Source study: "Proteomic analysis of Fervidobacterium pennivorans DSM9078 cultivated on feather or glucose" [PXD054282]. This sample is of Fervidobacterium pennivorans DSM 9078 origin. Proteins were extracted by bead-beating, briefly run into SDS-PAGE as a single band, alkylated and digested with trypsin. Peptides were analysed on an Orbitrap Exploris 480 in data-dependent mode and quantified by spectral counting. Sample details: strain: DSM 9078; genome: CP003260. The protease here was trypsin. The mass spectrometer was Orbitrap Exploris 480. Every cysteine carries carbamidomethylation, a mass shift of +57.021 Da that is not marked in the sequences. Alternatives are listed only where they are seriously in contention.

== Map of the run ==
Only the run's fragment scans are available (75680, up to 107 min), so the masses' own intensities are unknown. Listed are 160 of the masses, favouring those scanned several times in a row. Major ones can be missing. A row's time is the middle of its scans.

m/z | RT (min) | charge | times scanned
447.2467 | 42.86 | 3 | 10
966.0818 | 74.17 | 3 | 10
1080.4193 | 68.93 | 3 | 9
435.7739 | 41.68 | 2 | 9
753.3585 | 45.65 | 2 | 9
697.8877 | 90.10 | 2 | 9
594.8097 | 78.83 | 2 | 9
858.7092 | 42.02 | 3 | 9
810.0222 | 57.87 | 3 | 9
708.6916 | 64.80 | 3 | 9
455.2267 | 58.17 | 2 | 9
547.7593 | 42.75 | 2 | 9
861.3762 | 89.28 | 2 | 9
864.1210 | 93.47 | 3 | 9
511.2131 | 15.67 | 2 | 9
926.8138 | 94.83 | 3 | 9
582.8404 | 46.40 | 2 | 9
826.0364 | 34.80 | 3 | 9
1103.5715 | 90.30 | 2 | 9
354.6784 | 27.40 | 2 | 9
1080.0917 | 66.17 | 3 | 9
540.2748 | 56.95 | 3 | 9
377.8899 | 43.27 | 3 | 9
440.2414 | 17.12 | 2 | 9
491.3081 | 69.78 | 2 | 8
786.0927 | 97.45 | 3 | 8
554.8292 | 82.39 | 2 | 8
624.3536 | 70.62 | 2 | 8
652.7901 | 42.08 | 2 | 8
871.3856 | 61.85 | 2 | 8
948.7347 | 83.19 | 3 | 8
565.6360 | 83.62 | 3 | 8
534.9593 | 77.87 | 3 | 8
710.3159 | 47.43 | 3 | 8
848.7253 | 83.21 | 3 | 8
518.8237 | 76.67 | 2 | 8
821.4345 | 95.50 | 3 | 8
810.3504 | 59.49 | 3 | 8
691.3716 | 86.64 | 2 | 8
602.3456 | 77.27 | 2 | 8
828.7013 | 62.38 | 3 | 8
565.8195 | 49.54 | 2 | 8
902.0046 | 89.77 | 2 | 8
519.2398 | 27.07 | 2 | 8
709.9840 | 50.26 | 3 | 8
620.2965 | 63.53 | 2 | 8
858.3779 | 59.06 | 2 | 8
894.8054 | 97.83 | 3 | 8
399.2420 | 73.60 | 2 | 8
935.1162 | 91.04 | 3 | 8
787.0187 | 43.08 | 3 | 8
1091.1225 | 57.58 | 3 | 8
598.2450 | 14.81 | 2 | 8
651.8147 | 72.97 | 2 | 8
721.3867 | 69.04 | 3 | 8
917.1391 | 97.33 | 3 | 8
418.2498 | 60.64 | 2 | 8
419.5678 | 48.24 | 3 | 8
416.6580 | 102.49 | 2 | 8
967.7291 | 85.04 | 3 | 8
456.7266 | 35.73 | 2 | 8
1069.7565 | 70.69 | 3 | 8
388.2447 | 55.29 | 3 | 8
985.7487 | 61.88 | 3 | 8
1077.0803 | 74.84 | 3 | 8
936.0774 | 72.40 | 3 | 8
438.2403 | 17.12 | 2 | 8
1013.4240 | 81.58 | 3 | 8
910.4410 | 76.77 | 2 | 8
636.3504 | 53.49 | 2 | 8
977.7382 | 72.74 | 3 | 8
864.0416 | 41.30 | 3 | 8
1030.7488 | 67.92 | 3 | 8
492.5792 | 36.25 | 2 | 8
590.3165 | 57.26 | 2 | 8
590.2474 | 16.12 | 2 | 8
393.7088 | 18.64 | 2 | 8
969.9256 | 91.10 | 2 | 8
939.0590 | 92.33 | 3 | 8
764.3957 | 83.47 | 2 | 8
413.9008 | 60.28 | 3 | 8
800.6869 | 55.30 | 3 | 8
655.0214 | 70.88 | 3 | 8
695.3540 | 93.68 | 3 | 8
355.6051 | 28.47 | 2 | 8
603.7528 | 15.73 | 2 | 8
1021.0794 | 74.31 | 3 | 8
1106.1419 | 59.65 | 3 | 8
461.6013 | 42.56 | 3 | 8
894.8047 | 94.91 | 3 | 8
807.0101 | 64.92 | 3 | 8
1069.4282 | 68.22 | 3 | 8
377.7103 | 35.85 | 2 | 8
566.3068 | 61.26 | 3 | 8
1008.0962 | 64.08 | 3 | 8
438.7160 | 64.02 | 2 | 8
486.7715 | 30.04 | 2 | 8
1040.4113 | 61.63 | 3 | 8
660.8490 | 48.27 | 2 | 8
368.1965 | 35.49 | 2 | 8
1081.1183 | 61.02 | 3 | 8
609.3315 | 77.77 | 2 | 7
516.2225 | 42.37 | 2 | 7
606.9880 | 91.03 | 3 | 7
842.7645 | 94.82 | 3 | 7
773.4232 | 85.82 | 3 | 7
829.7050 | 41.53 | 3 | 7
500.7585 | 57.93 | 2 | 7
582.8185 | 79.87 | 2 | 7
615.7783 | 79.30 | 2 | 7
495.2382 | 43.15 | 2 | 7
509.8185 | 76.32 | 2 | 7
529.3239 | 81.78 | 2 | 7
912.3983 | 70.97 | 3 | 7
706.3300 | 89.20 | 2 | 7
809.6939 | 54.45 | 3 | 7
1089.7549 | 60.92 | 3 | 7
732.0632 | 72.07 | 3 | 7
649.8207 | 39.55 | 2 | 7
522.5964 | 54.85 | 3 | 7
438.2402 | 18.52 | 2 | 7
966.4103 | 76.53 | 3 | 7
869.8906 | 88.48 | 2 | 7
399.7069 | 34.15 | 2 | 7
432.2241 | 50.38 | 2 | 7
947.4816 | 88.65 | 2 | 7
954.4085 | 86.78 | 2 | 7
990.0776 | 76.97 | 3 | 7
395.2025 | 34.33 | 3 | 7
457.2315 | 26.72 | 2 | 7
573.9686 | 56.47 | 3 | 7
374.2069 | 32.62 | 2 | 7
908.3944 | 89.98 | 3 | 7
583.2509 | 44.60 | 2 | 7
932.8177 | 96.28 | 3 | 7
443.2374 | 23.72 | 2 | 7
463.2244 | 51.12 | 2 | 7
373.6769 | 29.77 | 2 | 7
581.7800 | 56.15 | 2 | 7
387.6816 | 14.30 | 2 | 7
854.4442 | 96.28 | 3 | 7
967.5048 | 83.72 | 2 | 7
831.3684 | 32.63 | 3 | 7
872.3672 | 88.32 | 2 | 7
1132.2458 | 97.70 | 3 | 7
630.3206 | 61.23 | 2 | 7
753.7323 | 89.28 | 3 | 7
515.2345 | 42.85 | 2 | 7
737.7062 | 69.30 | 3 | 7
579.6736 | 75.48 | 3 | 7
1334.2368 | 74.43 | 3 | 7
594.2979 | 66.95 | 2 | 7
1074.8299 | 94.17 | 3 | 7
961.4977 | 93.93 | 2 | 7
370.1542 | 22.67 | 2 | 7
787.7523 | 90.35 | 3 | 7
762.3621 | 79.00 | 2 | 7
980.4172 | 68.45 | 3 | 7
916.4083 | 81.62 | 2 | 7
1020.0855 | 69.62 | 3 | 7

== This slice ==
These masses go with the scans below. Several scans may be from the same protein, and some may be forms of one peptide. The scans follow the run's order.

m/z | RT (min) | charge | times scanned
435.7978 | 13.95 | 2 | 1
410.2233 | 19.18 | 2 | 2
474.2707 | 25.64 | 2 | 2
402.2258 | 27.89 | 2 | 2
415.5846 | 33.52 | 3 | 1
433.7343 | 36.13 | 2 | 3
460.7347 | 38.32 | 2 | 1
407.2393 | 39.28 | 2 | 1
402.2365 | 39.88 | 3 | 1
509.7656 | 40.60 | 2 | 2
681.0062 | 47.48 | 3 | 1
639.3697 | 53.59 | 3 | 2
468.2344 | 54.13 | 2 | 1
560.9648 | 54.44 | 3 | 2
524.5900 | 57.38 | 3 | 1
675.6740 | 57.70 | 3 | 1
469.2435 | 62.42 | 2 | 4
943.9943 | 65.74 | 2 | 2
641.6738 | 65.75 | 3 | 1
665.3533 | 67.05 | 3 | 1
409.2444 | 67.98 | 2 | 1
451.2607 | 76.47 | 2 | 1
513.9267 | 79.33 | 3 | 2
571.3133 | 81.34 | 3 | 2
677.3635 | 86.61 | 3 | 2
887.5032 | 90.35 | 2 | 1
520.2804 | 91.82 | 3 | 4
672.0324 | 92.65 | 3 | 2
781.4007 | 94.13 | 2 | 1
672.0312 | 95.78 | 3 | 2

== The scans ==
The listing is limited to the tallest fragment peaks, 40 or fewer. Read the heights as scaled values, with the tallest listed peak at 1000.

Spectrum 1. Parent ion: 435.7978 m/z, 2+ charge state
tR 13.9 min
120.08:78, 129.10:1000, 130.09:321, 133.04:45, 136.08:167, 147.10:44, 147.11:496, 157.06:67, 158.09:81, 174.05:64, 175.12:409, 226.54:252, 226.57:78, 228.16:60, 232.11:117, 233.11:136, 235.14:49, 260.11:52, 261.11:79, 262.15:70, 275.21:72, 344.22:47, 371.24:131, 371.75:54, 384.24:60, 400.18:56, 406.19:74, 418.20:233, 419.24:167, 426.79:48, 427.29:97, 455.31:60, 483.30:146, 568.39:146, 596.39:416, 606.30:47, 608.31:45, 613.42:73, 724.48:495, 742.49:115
What each peak is: y1 +K (147.11) | y2 +K (275.21) | b3 +IRN (384.24) | b4 +V (483.30) | b5 +L (596.39) | b6 +K (724.48) | y1-H2O (129.10) | y1-NH3 (130.09) | a4 (455.31) | a5 (568.39) | parent-H2O++ (426.79) | parent-NH3++ (427.29)
Rank 1: IRNVLKK (confidence 0.45)

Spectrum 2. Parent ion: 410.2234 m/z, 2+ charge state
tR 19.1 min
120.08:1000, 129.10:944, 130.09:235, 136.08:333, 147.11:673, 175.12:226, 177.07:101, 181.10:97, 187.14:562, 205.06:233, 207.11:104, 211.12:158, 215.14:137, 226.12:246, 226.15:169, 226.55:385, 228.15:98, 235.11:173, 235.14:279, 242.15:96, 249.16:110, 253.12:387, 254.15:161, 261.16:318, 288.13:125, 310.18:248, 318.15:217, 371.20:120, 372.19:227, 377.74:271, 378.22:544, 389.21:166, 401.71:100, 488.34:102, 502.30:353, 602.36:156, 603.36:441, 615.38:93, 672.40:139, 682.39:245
What each peak is: y1 +K (147.11) | y2 +N (261.16) | y3 +Q (389.21) | y4 +I (502.30) | y5 +L (615.38) | y6 +G (672.40) | b2 +M(+15.99)G (205.06) | b3 +L (318.15) | y1-H2O (129.10) | y1-NH3 (130.09) | y3-H2O (371.20) | y3-NH3 (372.19) | b3-CH4SO (254.15) | a2 (177.07) | parent-CH4SO++ (378.22) | parent-NH3++ (401.71)
Rank 1: M(+15.99)GLIQNK (confidence 0.99)

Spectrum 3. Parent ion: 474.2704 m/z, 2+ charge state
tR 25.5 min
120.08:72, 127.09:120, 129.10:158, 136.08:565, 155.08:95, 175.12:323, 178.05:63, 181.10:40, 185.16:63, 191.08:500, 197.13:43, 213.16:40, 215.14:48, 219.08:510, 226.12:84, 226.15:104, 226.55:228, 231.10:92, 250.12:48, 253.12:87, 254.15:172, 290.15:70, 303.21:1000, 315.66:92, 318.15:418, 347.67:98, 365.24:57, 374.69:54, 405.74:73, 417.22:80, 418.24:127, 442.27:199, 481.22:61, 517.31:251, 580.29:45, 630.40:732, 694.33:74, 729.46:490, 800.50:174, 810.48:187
What each peak is: y1 +R (175.12) | y7 (729.46) | y7++ (365.24) | y8 +A (800.50) | b2 +M(+15.99)A (219.08) | b2-CH4SO (155.08) | a2 (191.08) | parent-CH4SO++ (442.27)
Rank 1: M(+15.99)AGLATIVR (confidence 0.30)

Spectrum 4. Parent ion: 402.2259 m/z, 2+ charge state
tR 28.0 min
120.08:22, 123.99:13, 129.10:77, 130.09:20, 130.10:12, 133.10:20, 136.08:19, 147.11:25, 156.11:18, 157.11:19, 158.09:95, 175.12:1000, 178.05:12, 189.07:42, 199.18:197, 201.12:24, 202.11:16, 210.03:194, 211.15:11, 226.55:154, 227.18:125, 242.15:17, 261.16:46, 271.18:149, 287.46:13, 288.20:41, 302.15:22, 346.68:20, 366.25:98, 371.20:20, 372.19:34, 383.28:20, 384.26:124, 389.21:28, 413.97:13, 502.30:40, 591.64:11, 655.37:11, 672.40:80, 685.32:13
Against scan 2, this peptide measures about 16.00 Da lighter. Recurring here: that scan's y1, y2, y3, y4 and y6. Moved by the same mass: that scan's b2 to 189.07, b3 to 302.15.
What each peak is: y1 +K (147.11) | y2 +N (261.16) | y3 +Q (389.21) | y4 +I (502.30) | y6 +GL (672.40) | b2 +MG (189.07) | b3 +L (302.15) | y1-H2O (129.10) | y1-NH3 (130.09) | y3-H2O (371.20) | y3-NH3 (372.19) | y6-NH3 (655.37)
Rank 1: MGLIQNK (confidence 0.90)

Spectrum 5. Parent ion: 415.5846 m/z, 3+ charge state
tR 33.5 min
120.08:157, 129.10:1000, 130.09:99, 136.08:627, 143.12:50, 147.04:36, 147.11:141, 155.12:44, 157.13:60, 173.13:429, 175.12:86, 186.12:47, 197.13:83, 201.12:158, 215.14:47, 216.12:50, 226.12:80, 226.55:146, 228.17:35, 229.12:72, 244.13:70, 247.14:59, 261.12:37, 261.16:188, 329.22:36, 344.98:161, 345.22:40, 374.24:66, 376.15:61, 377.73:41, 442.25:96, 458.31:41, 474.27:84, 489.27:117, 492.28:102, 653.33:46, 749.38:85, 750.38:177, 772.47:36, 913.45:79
What each peak is: y1 +K (147.11) | y2 +N (261.16) | y8++ (474.27) | y1-H2O (129.10) | y1-NH3 (130.09) | y2-NH3 (244.13) | a2 (157.13)
Rank 1: IALKM(+15.99)GLIQNK (confidence 0.60)

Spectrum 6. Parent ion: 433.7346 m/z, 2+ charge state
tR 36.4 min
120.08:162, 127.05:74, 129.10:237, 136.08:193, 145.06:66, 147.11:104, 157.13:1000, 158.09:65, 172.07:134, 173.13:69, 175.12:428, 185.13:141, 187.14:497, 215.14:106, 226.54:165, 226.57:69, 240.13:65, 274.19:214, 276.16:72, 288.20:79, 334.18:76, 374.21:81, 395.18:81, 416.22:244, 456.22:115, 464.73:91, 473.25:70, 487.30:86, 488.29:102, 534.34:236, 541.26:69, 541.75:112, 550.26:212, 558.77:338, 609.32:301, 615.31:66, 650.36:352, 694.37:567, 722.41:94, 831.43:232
What each peak is: y1 +K (147.11) | y2 +E (276.16) | y5 +GYL (609.32) | y6 +L (722.41) | b2 +GS (145.06) | y1-H2O (129.10) | b2-H2O (127.05) | b3-H2O (240.13) | immonium Y (136.08)
Rank 1: GSLGYLEK (confidence 0.65)

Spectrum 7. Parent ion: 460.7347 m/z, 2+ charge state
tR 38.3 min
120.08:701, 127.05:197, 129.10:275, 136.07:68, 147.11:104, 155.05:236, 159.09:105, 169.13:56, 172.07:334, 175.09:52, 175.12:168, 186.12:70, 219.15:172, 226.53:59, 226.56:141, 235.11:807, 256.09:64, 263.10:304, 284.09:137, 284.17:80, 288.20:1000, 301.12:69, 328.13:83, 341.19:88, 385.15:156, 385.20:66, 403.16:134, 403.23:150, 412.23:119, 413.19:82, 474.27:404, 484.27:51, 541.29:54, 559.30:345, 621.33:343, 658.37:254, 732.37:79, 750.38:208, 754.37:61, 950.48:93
What each peak is: y1 +K (147.11) | y2 +H (284.17) | y3 +G (341.19) | y4 +A (412.23) | y5 +F (559.30) | y6 +V (658.37) | b2 +DF (263.10) | y1-H2O (129.10) | a2 (235.11) | int FAGH (413.19) | immonium F (120.08)
Rank 1: DFVFAGHK (confidence 0.99)

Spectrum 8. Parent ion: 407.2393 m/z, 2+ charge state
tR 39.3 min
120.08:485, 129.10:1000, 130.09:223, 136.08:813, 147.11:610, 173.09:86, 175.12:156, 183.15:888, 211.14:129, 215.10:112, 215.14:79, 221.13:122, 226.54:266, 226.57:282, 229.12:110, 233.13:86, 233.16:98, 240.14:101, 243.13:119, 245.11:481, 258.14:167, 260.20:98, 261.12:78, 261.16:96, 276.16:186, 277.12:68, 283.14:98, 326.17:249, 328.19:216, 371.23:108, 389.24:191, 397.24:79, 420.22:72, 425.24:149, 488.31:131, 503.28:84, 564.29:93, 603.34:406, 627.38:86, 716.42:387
What each peak is: y1 +K (147.11) | y2 +E (276.16) | y3 +L (389.24) | y4 +V (488.31) | y5 +D (603.34) | y6 +L (716.42) | b2 +PL (211.14) | b3 +D (326.17) | b4 +V (425.24) | y1-H2O (129.10) | y1-NH3 (130.09) | y2-H2O (258.14) | y3-H2O (371.23) | a2 (183.15) | a4 (397.24) | int DV (215.10) | int LE-CO (215.14) | int LD (229.12) | int LE (243.13) | int LDV (328.19)
Rank 1: PLDVLEK (confidence 0.50) or PIDVLEK (confidence 0.50)
Leucine and isoleucine cannot be told apart here.

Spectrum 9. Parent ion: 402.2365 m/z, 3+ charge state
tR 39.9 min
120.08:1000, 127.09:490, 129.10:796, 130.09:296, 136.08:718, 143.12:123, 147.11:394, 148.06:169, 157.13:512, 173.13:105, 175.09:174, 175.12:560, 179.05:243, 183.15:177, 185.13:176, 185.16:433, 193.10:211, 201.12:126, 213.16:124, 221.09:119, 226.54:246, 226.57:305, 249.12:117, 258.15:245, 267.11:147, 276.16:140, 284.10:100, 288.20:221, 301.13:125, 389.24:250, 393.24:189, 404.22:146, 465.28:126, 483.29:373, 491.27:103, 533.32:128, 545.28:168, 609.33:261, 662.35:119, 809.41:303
What each peak is: y1 +K (147.11) | y2 +E (276.16) | y3 +L (389.24) | y5 +GY (609.33) | b5 (483.29) | b9++ (465.28) | y1-H2O (129.10) | y1-NH3 (130.09) | y2-H2O (258.15) | immonium Y (136.08)
Rank 1: KPIGSLGYLEK (confidence 0.99)

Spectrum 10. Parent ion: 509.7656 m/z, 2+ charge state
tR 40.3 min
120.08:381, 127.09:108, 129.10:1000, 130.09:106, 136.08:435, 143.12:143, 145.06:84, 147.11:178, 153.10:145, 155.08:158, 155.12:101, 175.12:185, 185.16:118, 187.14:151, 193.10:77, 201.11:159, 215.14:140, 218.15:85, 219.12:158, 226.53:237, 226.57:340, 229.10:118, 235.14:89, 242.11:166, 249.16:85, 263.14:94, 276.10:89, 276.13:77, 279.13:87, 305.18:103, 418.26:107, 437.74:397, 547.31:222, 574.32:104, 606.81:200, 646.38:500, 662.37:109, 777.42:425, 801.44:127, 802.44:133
What each peak is: y1 +K (147.11) | y2 +A (218.15) | y3 +S (305.18) | y4 +L (418.26) | y5 +E (547.31) | y6 +V (646.38) | y7 +M (777.42) | y8++ +P (437.74) | b2 +SG (145.06) | b3 +P (242.11) | y1-H2O (129.10) | y1-NH3 (130.09)
Rank 1: SGPMVELSAK (confidence 0.99)

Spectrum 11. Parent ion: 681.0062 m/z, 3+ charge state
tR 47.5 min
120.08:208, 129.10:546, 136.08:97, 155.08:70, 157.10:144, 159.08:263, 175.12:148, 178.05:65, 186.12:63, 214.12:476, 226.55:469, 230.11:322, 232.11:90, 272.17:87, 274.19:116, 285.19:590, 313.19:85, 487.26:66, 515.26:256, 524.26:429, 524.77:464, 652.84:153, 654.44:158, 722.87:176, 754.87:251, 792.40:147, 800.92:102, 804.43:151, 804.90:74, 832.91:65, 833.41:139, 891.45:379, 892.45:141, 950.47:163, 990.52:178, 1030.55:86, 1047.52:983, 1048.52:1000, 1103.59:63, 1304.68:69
What each peak is: y1 +R (175.12) | y2 +V (274.19) | y7 (804.43) | y8 +S (891.45) | y9 +V (990.52) | y13 (1304.68) | y13++ (652.84) | y15++ +GM(+15.99) (754.87) | y17++ +GV (832.91) | b2 +TG (159.08) | b3 +A (230.11) | y15-CH4SO++ (722.87) | y17-CH4SO++ (800.92) | b6-H2O (515.26) | immonium F (120.08)
Rank 1: TGAFGVGM(+15.99)GGSLVSGSKEEVR (confidence 0.99)
Likely co-fragmented peptide: VGGVPGTGTFTNPR, charge 2, m/z 680.35; its peaks: b2 (157.10) | b3 (214.12) | y2 (272.17) | b4 (313.19) | y4 (487.26) | y7 (792.40) | y9 (950.47) | y10 (1047.52)

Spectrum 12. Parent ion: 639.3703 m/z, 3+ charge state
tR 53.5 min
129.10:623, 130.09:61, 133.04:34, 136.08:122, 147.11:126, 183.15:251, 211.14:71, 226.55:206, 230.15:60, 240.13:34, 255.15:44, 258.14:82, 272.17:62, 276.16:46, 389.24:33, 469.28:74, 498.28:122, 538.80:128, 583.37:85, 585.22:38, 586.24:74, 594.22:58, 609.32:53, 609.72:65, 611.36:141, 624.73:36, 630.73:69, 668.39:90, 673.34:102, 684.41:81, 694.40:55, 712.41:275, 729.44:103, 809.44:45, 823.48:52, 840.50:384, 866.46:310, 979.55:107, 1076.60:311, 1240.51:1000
Against scan 9, this peptide measures about 711.40 Da heavier. Recurring here: scan 9's y1, y2, y3 and y5.
What each peak is: y1 +K (147.11) | y2 +E (276.16) | y3 +L (389.24) | y5 +GY (609.32) | y7 +SL (809.44) | y8 +G (866.46) | y9 +I (979.55) | y10 +P (1076.60) | y10++ (538.80) | b4 (498.28) | b5 +L (611.36) | b6 +T (712.41) | b7 +K (840.50) | b8++ +P (469.28) | y1-H2O (129.10) | y1-NH3 (130.09) | y2-H2O (258.14) | b6-H2O (694.40) | b7-NH3 (823.48) | a5 (583.37) | a6 (684.41) | int PI-CO (183.15) | int PI (211.14) | int TK (230.15) | immonium Y (136.08)
Rank 1: RLNNLTKPIGSLGYLEK (confidence 0.99)

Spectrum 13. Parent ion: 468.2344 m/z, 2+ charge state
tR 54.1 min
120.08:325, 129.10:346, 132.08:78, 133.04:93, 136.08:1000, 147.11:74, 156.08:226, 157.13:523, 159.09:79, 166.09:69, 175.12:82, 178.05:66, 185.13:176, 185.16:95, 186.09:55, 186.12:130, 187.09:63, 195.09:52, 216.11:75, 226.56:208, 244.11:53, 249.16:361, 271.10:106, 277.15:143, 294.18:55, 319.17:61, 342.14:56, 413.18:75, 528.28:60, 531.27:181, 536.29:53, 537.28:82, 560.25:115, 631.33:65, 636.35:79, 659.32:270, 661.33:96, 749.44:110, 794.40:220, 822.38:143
What each peak is: y1 +H (156.08) | y2 +D (271.10) | y3 +A (342.14) | y4 +A (413.18) | y5 +F (560.25) | y7 +YV (822.38) | b2 +IY (277.15) | a2 (249.16) | immonium F (120.08) | immonium Y (136.08)
Rank 1: IYVFAADH (confidence 0.99)

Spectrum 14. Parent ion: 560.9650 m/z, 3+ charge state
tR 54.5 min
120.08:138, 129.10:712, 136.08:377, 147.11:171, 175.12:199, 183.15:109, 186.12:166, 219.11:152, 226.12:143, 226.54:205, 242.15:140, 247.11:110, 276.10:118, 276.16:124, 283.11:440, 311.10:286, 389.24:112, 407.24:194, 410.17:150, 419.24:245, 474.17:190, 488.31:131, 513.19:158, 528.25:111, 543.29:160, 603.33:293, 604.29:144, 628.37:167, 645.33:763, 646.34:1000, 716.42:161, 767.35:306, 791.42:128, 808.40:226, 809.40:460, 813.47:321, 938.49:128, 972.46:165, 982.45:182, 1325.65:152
What each peak is: y1 +K (147.11) | y2 +E (276.16) | y3 +L (389.24) | y4 +V (488.31) | y5 +D (603.33) | y6 +I (716.42) | y7 +P (813.47) | y7++ (407.24) | y12 (1325.65) | y1-H2O (129.10)
Rank 1: INKPNADDPIDVLEK (confidence 0.99)

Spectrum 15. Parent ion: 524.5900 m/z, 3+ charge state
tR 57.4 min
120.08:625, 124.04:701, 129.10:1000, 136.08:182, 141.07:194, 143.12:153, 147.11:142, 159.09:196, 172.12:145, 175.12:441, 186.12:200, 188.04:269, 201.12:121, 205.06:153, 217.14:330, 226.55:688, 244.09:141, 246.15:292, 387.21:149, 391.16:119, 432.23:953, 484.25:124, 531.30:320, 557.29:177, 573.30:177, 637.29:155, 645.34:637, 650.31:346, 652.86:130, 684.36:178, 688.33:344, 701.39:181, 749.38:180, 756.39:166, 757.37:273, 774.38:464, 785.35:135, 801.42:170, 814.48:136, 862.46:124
What each peak is: y1 +R (175.12) | y5 (637.29) | y11++ (684.36) | b2 +GM(+15.99) (205.06) | y5-CH4SO (573.30) | y6-CH4SO (701.39) | y7-CH4SO (814.48) | b2-CH4SO (141.07) | immonium F (120.08)
Rank 1: GM(+15.99)FENVLKDSIM(+15.99)R (confidence 0.90)

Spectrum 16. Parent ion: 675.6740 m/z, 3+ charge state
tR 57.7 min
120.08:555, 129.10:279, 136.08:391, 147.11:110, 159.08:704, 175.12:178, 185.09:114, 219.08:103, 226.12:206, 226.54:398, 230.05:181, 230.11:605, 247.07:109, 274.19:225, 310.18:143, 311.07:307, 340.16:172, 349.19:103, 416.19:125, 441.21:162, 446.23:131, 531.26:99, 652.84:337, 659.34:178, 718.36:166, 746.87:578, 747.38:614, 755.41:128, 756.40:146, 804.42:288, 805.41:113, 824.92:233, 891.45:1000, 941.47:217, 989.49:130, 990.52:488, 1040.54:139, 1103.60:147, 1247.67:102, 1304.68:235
Relative to scan 11, this peptide measures about 16.00 Da lighter. The peaks in common include scan 11's b3, y1, y2, y7, y8, y9, y13 and y13++. Shifted by that mass, divided by the ion's charge: scan 11's y15++ to 746.87, y17++ to 824.92.
What each peak is: y1 +R (175.12) | y2 +V (274.19) | y7 (804.42) | y8 +S (891.45) | y8++ (446.23) | y9 +V (990.52) | y10 +L (1103.60) | y12 +GS (1247.67) | y13 +G (1304.68) | y13++ (652.84) | y14++ +M (718.36) | y15++ +G (746.87) | y17++ +GV (824.92) | b2 +TG (159.08) | b3 +A (230.11) | b17++ (747.38) | b5-H2O (416.19) | immonium F (120.08)
Rank 1: TGAFGVGMGGSLVSGSKEEVR (confidence 0.99)

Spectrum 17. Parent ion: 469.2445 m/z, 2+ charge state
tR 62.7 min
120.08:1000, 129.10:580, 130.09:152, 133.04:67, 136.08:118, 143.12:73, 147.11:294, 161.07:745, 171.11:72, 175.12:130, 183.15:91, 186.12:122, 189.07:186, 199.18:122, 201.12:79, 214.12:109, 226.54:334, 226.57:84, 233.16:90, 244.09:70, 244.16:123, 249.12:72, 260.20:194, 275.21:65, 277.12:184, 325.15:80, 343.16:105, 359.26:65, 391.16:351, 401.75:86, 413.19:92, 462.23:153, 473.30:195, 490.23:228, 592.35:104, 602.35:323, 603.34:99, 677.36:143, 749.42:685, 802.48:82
What each peak is: y1 +K (147.11) | y2 +L (260.20) | y3 +V (359.26) | y4 +N (473.30) | y5 +E (602.35) | y6 +F (749.42) | b2 +GM (189.07) | y1-H2O (129.10) | y1-NH3 (130.09) | a2 (161.07) | int NV-CO (186.12) | int NV (214.12) | int EN (244.09) | int FE-CO (249.12) | int FE (277.12) | int FEN (391.16) | int FENV (490.23) | immonium F (120.08)
Rank 1: GMFENVLK (confidence 0.99)

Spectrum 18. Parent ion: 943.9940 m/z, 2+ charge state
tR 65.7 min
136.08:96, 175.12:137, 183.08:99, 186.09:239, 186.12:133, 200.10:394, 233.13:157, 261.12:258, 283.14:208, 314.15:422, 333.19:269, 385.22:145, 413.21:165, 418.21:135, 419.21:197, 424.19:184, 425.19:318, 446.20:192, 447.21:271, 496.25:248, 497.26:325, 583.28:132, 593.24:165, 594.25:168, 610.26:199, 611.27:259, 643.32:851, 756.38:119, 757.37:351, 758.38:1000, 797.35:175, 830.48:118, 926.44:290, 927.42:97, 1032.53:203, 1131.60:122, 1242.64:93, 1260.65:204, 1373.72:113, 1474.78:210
What each peak is: nothing assigned
Rank 1: not identified

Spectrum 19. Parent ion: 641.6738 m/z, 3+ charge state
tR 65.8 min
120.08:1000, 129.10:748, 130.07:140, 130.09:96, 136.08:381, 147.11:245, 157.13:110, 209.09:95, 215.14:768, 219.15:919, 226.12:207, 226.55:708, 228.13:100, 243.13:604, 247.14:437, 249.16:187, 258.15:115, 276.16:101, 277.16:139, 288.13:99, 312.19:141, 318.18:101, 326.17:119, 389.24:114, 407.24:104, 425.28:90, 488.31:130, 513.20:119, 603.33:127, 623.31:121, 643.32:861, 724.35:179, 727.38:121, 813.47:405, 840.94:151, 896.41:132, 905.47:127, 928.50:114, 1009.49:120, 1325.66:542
Relative to scan 14, the neutral mass is about 242.13 Da heavier. Recurring here: scan 14's y1, y2, y3, y4, y5, y7, y7++ and y12.
What each peak is: y1 +K (147.11) | y2 +E (276.16) | y3 +L (389.24) | y4 +V (488.31) | y5 +D (603.33) | y7 +PI (813.47) | y7++ (407.24) | y8 +D (928.50) | y12 (1325.66) | y13++ +K (727.38) | y15++ +IN (840.94) | y16++ +E (905.47) | b2 +IE (243.13) | y1-H2O (129.10) | y1-NH3 (130.09) | y2-H2O (258.15) | a2 (215.14) | int DPI (326.17) | int PNADD (513.20)
Rank 1: IEINKPNADDPIDVLEK (confidence 0.99)

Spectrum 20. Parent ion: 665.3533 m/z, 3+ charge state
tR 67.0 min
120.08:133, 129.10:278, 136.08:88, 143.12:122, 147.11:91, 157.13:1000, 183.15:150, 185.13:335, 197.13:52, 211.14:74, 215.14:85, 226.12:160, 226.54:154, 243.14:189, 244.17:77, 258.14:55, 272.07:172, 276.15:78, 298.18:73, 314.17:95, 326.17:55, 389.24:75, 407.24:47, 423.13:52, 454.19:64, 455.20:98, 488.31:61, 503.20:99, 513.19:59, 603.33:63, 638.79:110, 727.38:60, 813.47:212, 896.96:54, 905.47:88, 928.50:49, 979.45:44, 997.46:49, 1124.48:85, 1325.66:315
Compared with scan 19, this peptide measures about 71.04 Da heavier. The peaks in common include that scan's y4, y5, y7, y7++, y8, y12, y13++ and y16++. Shifted by that mass: scan 19's b2 to 314.17 (b3 here).
What each peak is: y1 +K (147.11) | y2 +E (276.15) | y3 +L (389.24) | y4 +V (488.31) | y5 +D (603.33) | y7 +PI (813.47) | y7++ (407.24) | y8 +D (928.50) | y12 (1325.66) | y13++ +K (727.38) | y16++ +EIN (905.47) | b2 +AI (185.13) | b3 +E (314.17) | y1-H2O (129.10) | y2-H2O (258.14) | y16-NH3++ (896.96) | a2 (157.13) | int PI-CO (183.15) | int PI (211.14) | int NK (243.14) | int DPI (326.17) | int PNADD (513.19)
Rank 1: AIEINKPNADDPIDVLEK (confidence 0.99)

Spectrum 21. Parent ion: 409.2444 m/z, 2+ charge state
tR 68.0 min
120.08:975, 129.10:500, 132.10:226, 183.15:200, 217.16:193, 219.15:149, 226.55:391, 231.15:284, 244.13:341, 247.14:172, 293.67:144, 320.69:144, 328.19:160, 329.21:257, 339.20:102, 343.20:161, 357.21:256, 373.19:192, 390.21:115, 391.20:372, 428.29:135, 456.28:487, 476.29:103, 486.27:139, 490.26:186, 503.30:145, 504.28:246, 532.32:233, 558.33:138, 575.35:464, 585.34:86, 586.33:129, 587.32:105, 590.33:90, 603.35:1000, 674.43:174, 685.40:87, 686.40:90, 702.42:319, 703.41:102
What each peak is: y1 +I (132.10) | b4 (343.20) | b5 +F (490.26) | b7 +VP (686.40) | immonium F (120.08)
Rank 1: VTAAFVPI (confidence 0.30)

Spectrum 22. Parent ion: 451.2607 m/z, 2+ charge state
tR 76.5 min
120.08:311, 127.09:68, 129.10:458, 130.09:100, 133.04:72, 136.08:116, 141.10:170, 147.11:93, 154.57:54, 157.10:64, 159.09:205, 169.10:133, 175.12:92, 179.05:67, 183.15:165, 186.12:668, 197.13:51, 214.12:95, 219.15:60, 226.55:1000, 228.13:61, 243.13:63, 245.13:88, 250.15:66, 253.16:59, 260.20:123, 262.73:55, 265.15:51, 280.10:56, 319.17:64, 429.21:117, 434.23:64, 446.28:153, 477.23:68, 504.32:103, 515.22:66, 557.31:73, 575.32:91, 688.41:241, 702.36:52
What each peak is: y1 +K (147.11) | y2 +L (260.20) | y3 +W (446.28) | y4 +E (575.32) | y5 +L (688.41) | b2 +NV (214.12) | y1-H2O (129.10) | y1-NH3 (130.09) | y4-H2O (557.31) | a2 (186.12) | int LEW (429.21) | immonium W (159.09)
Rank 1: NVLEWLK (confidence 0.99)

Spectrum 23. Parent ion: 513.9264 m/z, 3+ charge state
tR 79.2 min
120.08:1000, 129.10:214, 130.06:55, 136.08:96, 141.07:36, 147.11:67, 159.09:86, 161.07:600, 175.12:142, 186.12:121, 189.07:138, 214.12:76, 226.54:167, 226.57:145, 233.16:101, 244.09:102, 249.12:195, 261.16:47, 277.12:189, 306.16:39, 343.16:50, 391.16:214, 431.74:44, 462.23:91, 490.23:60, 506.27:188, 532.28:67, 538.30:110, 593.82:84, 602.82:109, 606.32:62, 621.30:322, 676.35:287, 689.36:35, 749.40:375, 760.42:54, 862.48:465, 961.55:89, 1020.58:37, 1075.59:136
Compared with scan 17, the neutral mass is about 602.28 Da heavier. The peaks in common include scan 17's b2. Shifted by that mass: scan 17's y1 to 749.40 (y6 here), y2 to 862.48 (y7 here), y3 to 961.55 (y8 here), y4 to 1075.59 (y9 here).
What each peak is: y1 +R (175.12) | y2 +M (306.16) | y4 +SI (506.27) | y5 +D (621.30) | y6 +K (749.40) | y7 +L (862.48) | y7++ (431.74) | y8 +V (961.55) | y9 +N (1075.59) | y9++ (538.30) | y10++ +E (602.82) | y11++ +F (676.35) | b2 +GM (189.07) | y10-H2O++ (593.82) | a2 (161.07) | int NV-CO (186.12) | int NV (214.12) | int EN (244.09) | int FE-CO (249.12) | int FE (277.12) | int ENV (343.16) | int FEN (391.16) | int FENV (490.23) | immonium F (120.08)
Rank 1: GMFENVLKDSIMR (confidence 0.99)

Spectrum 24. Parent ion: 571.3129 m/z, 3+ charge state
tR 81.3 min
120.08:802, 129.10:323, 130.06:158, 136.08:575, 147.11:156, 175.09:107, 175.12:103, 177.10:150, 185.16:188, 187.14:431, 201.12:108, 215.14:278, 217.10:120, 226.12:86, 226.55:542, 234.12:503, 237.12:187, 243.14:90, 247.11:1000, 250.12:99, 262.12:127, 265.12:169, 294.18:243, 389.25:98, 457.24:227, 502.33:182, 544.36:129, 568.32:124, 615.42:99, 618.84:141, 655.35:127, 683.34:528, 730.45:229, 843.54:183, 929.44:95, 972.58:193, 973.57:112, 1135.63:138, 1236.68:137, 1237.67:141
What each peak is: y1 +K (147.11) | y3 +NK (389.25) | y4 +L (502.33) | y5 +I (615.42) | y6 +D (730.45) | y7 +L (843.54) | y8 +E (972.58) | y9 +Y (1135.63) | y9++ (568.32) | y10 +T (1236.68) | y10++ (618.84) | b2 +NF (262.12) | y1-H2O (129.10) | a2 (234.12) | immonium F (120.08) | immonium Y (136.08)
Rank 1: NFTLTYELDILNKK (confidence 0.99)

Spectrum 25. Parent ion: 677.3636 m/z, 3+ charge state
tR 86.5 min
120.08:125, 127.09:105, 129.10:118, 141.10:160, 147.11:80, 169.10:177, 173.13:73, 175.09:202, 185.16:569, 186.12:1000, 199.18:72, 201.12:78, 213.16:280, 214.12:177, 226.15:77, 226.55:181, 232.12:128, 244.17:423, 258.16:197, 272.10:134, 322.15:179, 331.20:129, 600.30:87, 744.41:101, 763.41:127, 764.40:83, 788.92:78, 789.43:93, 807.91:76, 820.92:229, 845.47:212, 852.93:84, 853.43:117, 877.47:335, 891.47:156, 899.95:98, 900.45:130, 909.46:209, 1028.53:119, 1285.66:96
What each peak is: y2 +M(+15.99)R (322.15) | y7 (891.47) | y14++ (852.93) | y15++ +L (909.46) | b2 +VL (213.16) | y2-CH4SO (258.16) | y14-CH4SO++ (820.92) | y15-CH4SO++ (877.47) | y15-H2O++ (900.45) | a2 (185.16) | y14++ iso1 (853.43)
Rank 1: VLLDAM(+15.99)NLRPILDLDM(+15.99)R (confidence 0.90)

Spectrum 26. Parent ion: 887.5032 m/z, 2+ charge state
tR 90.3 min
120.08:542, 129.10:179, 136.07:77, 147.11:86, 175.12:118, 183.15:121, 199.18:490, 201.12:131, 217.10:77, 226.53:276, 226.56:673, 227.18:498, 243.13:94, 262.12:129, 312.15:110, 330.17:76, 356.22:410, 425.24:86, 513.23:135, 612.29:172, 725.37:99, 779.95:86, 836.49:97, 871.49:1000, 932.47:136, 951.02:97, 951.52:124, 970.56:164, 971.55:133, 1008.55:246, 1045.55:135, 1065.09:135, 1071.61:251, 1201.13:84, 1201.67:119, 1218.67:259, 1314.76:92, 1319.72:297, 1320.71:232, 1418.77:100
What each peak is: y1 +K (147.11) | y8 (871.49) | y9 +V (970.56) | y10 +T (1071.61) | y11 +F (1218.67) | y12 +T (1319.72) | y13 +V (1418.77) | b2 +LI (227.18) | b3 +E (356.22) | y1-H2O (129.10) | a2 (199.18) | int VT (201.12) | int IE (243.13) | int EVT-H2O (312.15) | int EVT (330.17) | int PNATEV (612.29) | immonium F (120.08)
Rank 1: LIEVTFTVPNATEVIK (confidence 0.99)

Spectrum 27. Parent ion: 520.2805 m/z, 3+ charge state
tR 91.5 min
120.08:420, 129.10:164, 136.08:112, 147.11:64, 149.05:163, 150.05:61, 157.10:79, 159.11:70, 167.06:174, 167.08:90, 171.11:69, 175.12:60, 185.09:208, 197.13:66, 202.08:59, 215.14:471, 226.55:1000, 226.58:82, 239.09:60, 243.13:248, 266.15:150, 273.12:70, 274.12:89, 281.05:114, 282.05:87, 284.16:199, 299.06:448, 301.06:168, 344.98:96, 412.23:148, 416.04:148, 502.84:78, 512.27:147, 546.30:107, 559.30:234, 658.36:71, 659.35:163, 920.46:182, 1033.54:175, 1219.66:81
Relative to scan 7, this peptide measures about 638.36 Da heavier. Shared peaks include scan 7's y1, y4, y5 and y6.
What each peak is: y1 +K (147.11) | y4 +AGH (412.23) | y5 +F (559.30) | y6 +V (658.36) | y8 +DF (920.46) | y9 +L (1033.54) | y11 +SV (1219.66) | b2 +LE (243.13) | y1-H2O (129.10) | a2 (215.14) | int PSVLD (512.27) | immonium F (120.08)
Rank 1: LEPSVLDFVFAGHK (confidence 0.99)

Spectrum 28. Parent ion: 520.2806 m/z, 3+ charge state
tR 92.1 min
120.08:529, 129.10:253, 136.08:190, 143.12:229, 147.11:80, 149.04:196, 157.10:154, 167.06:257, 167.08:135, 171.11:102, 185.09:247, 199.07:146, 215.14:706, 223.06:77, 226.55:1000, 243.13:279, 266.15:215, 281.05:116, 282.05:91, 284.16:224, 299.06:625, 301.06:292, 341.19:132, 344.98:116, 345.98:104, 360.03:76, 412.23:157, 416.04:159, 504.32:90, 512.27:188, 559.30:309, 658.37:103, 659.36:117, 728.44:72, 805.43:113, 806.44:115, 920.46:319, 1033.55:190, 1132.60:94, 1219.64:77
Same precursor as scan 27. Recurring here: that scan's b2, y1, y4, y5, y6, y8, y9 and y11.
What each peak is: y1 +K (147.11) | y3 +GH (341.19) | y4 +A (412.23) | y5 +F (559.30) | y6 +V (658.37) | y7 +F (805.43) | y8 +D (920.46) | y9 +L (1033.55) | y11 +SV (1219.64) | b2 +LE (243.13) | y1-H2O (129.10) | a2 (215.14) | int PSVLD (512.27) | immonium F (120.08) | y7 iso1 (806.44)
Rank 1: LEPSVLDFVFAGHK (confidence 0.99)

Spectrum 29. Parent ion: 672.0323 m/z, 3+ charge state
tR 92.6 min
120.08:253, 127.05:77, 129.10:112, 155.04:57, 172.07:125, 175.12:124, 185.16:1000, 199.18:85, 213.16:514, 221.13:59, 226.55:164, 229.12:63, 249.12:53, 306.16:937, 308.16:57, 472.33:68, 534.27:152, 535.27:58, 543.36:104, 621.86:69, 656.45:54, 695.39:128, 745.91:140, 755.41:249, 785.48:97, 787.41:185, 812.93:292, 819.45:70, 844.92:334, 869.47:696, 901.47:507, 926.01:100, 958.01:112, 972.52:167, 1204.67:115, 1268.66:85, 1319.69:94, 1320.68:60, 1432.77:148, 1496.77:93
Relative to scan 25, this peptide measures about 15.99 Da lighter. Shared peaks include that scan's b2. Moved by the same mass, divided by the ion's charge: scan 25's y2 to 306.16, y14++ to 844.92, y15++ to 901.47.
What each peak is: y1 +R (175.12) | y2 +M (306.16) | y4 +LD (534.27) | y8 (972.52) | y13++ (787.41) | y14++ +D (844.92) | y15++ +L (901.47) | y16++ +L (958.01) | b2 +VL (213.16) | y13-CH4SO++ (755.41) | y14-CH4SO++ (812.93) | y15-CH4SO++ (869.47) | y16-CH4SO++ (926.01) | a2 (185.16) | int LD (229.12)
Rank 1: VLLDAM(+15.99)NLRPILDLDMR (confidence 0.99)

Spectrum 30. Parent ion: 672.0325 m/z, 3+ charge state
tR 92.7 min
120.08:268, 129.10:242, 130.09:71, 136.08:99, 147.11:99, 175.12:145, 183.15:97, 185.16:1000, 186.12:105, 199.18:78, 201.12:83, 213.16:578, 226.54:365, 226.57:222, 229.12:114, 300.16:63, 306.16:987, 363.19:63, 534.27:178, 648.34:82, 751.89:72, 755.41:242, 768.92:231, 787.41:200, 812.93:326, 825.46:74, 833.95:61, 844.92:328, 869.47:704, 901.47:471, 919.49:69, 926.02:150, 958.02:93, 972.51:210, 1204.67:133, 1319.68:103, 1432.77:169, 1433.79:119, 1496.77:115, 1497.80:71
Same precursor as scan 29 and at about the same time. The peaks in common include that scan's y1, y2, y4, y8, y13++, y14++, y15++ and y16++.
What each peak is: y1 +R (175.12) | y2 +M (306.16) | y4 +LD (534.27) | y8 (972.51) | y12++ (751.89) | y13++ +A (787.41) | y14++ +D (844.92) | y15++ +L (901.47) | y16++ +L (958.02) | b2 +VL (213.16) | y13-CH4SO++ (755.41) | y14-CH4SO++ (812.93) | y15-CH4SO++ (869.47) | y16-CH4SO++ (926.02) | a2 (185.16) | int LD-CO (201.12) | int LD (229.12) | int LDA (300.16)
Rank 1: VLLDAM(+15.99)NLRPILDLDMR (confidence 0.99)

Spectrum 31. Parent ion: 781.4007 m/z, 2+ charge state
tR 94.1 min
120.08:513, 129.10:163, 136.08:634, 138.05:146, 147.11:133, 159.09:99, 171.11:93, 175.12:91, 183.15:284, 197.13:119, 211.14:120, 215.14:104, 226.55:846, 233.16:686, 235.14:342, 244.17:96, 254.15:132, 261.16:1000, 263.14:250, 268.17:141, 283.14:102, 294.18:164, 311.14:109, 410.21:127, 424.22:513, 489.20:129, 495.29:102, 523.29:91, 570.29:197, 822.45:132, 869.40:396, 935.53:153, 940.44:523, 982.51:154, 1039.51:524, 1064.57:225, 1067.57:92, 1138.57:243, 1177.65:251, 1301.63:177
What each peak is: y1 +K (147.11) | y2 +F (294.18) | y4 +FE (570.29) | y7 +SPD (869.40) | y8 +A (940.44) | y9 +V (1039.51) | y10 +V (1138.57) | y11 +Y (1301.63) | b2 +LF (261.16) | b3 +Y (424.22) | b4 +V (523.29) | y1-H2O (129.10) | a2 (233.16) | a4 (495.29) | int VA (171.11) | int YV-CO (235.14) | int YV (263.14) | int FY-CO (283.14) | int FY (311.14) | int FYV (410.21) | int PDFE (489.20) | immonium F (120.08) | immonium Y (136.08)
Rank 1: LFYVVASPDFEFK (confidence 0.99)

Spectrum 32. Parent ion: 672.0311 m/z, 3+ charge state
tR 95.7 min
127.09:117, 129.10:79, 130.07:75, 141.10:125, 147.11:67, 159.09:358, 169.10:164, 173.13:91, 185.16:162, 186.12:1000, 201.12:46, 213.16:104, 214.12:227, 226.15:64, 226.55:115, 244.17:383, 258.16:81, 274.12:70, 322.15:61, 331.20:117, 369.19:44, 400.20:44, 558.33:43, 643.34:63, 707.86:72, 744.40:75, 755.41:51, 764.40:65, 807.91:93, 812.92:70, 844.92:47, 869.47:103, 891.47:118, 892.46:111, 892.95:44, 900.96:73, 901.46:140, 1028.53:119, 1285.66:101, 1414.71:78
Same precursor as scan 29, but 3 min later. A modification may sit on another residue here, which would move the fragments between the two sites. The peaks in common include scan 29's b2, y14++ and y15++.
What each peak is: y2 +M(+15.99)R (322.15) | y7 (891.47) | y14++ (844.92) | y15++ +L (901.46) | b2 +VL (213.16) | b6 (643.34) | y2-CH4SO (258.16) | y14-CH4SO++ (812.92) | y15-CH4SO++ (869.47) | y15-H2O++ (892.46) | y15-NH3++ (892.95) | a2 (185.16)
Rank 1: VLLDAMNLRPILDLDM(+15.99)R (confidence 0.90)
Likely co-fragmented peptide: NVWSIEGSLHFWNLSPK, charge 3, m/z 672.01; its peaks: y1 (147.11) | b2 (214.12) | y2 (244.17) | y3 (331.20) | b3 (400.20) | y5 (558.33) | y6 (744.40) | y8 (1028.53) | y11 (1285.66) | y12 (1414.71)

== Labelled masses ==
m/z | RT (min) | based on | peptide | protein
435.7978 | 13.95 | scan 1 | IRNVLKK (only a guess) | 2-keto-3-deoxy-phosphogluconate aldolase (H9U9U8), if the peptide is right
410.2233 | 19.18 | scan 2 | M(+15.99)GLIQNK | cobT
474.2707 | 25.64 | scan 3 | M(+15.99)AGLATIVR (only a guess) | Formate hydrogenlyase subunit 4 (H9UEW8), if the peptide is right
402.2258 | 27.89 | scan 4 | MGLIQNK | cobT
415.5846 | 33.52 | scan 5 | IALKM(+15.99)GLIQNK (uncertain) | cobT, if the peptide is right
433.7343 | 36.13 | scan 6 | GSLGYLEK (uncertain) | cobT, if the peptide is right
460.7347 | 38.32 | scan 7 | DFVFAGHK | cobT
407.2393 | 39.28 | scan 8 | PLDVLEK (I or L uncertain) | cobT
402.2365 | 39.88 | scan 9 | KPIGSLGYLEK | cobT
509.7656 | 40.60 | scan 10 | SGPMVELSAK | Formate hydrogenlyase subunit 4 (H9UEW8)
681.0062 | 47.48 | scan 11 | TGAFGVGM(+15.99)GGSLVSGSKEEVR | 2-keto-3-deoxy-phosphogluconate aldolase (H9U9U8)
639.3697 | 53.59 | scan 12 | RLNNLTKPIGSLGYLEK | cobT
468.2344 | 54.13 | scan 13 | IYVFAADH | cobT
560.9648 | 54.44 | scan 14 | INKPNADDPIDVLEK | cobT
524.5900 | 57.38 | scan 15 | GM(+15.99)FENVLKDSIM(+15.99)R | cobT
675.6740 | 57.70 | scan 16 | TGAFGVGMGGSLVSGSKEEVR | 2-keto-3-deoxy-phosphogluconate aldolase (H9U9U8)
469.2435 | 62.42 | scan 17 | GMFENVLK | cobT
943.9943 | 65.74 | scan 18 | not assigned | -
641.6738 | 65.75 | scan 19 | IEINKPNADDPIDVLEK | cobT
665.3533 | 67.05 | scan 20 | AIEINKPNADDPIDVLEK | cobT
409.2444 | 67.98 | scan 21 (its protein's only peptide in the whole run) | VTAAFVPI (only a guess) | Ring-hydroxylating dioxygenase, large terminal subunit (H9UCC7), if the peptide is right (rests on one peptide)
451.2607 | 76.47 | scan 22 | NVLEWLK | 2-keto-3-deoxy-phosphogluconate aldolase (H9U9U8)
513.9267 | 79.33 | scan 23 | GMFENVLKDSIMR | cobT
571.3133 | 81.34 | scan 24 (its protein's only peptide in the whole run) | NFTLTYELDILNKK | Uncharacterized protein (H9UCY1) (rests on one peptide)
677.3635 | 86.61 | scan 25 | VLLDAM(+15.99)NLRPILDLDM(+15.99)R | cobT
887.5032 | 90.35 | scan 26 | LIEVTFTVPNATEVIK | 2-keto-3-deoxy-phosphogluconate aldolase (H9U9U8)
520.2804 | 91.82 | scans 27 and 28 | LEPSVLDFVFAGHK | cobT
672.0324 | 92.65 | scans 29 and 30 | VLLDAM(+15.99)NLRPILDLDMR | cobT
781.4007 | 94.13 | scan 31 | LFYVVASPDFEFK | ABC-type nitrate/sulfonate/bicarbonate transport system, periplasmic component (H9UA81)
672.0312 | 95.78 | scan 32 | VLLDAMNLRPILDLDM(+15.99)R | cobT

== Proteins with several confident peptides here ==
- Scans 2, 4, 7, 8, 9, 12, 13, 14, 15, 17, 19, 20, 23, 25, 27, 28, 29, 30 and 32: 13 peptides of Nicotinate-nucleotide--dimethylbenzimidazole phosphoribosyltransferase (cobT, H9UE14). These scans cover residues 4-33, 38-44, 55-62, 214-231, 271-284 and 292-308 of its 347 residues. Scans 5 and 6 may belong here too.
- Scans 11, 16, 22 and 26: 3 peptides of 2-keto-3-deoxy-phosphogluconate aldolase (Ferpe_0136, H9U9U8). These scans cover residues 41-56 and 165-192 of its 206 residues. Scan 1 may belong here too.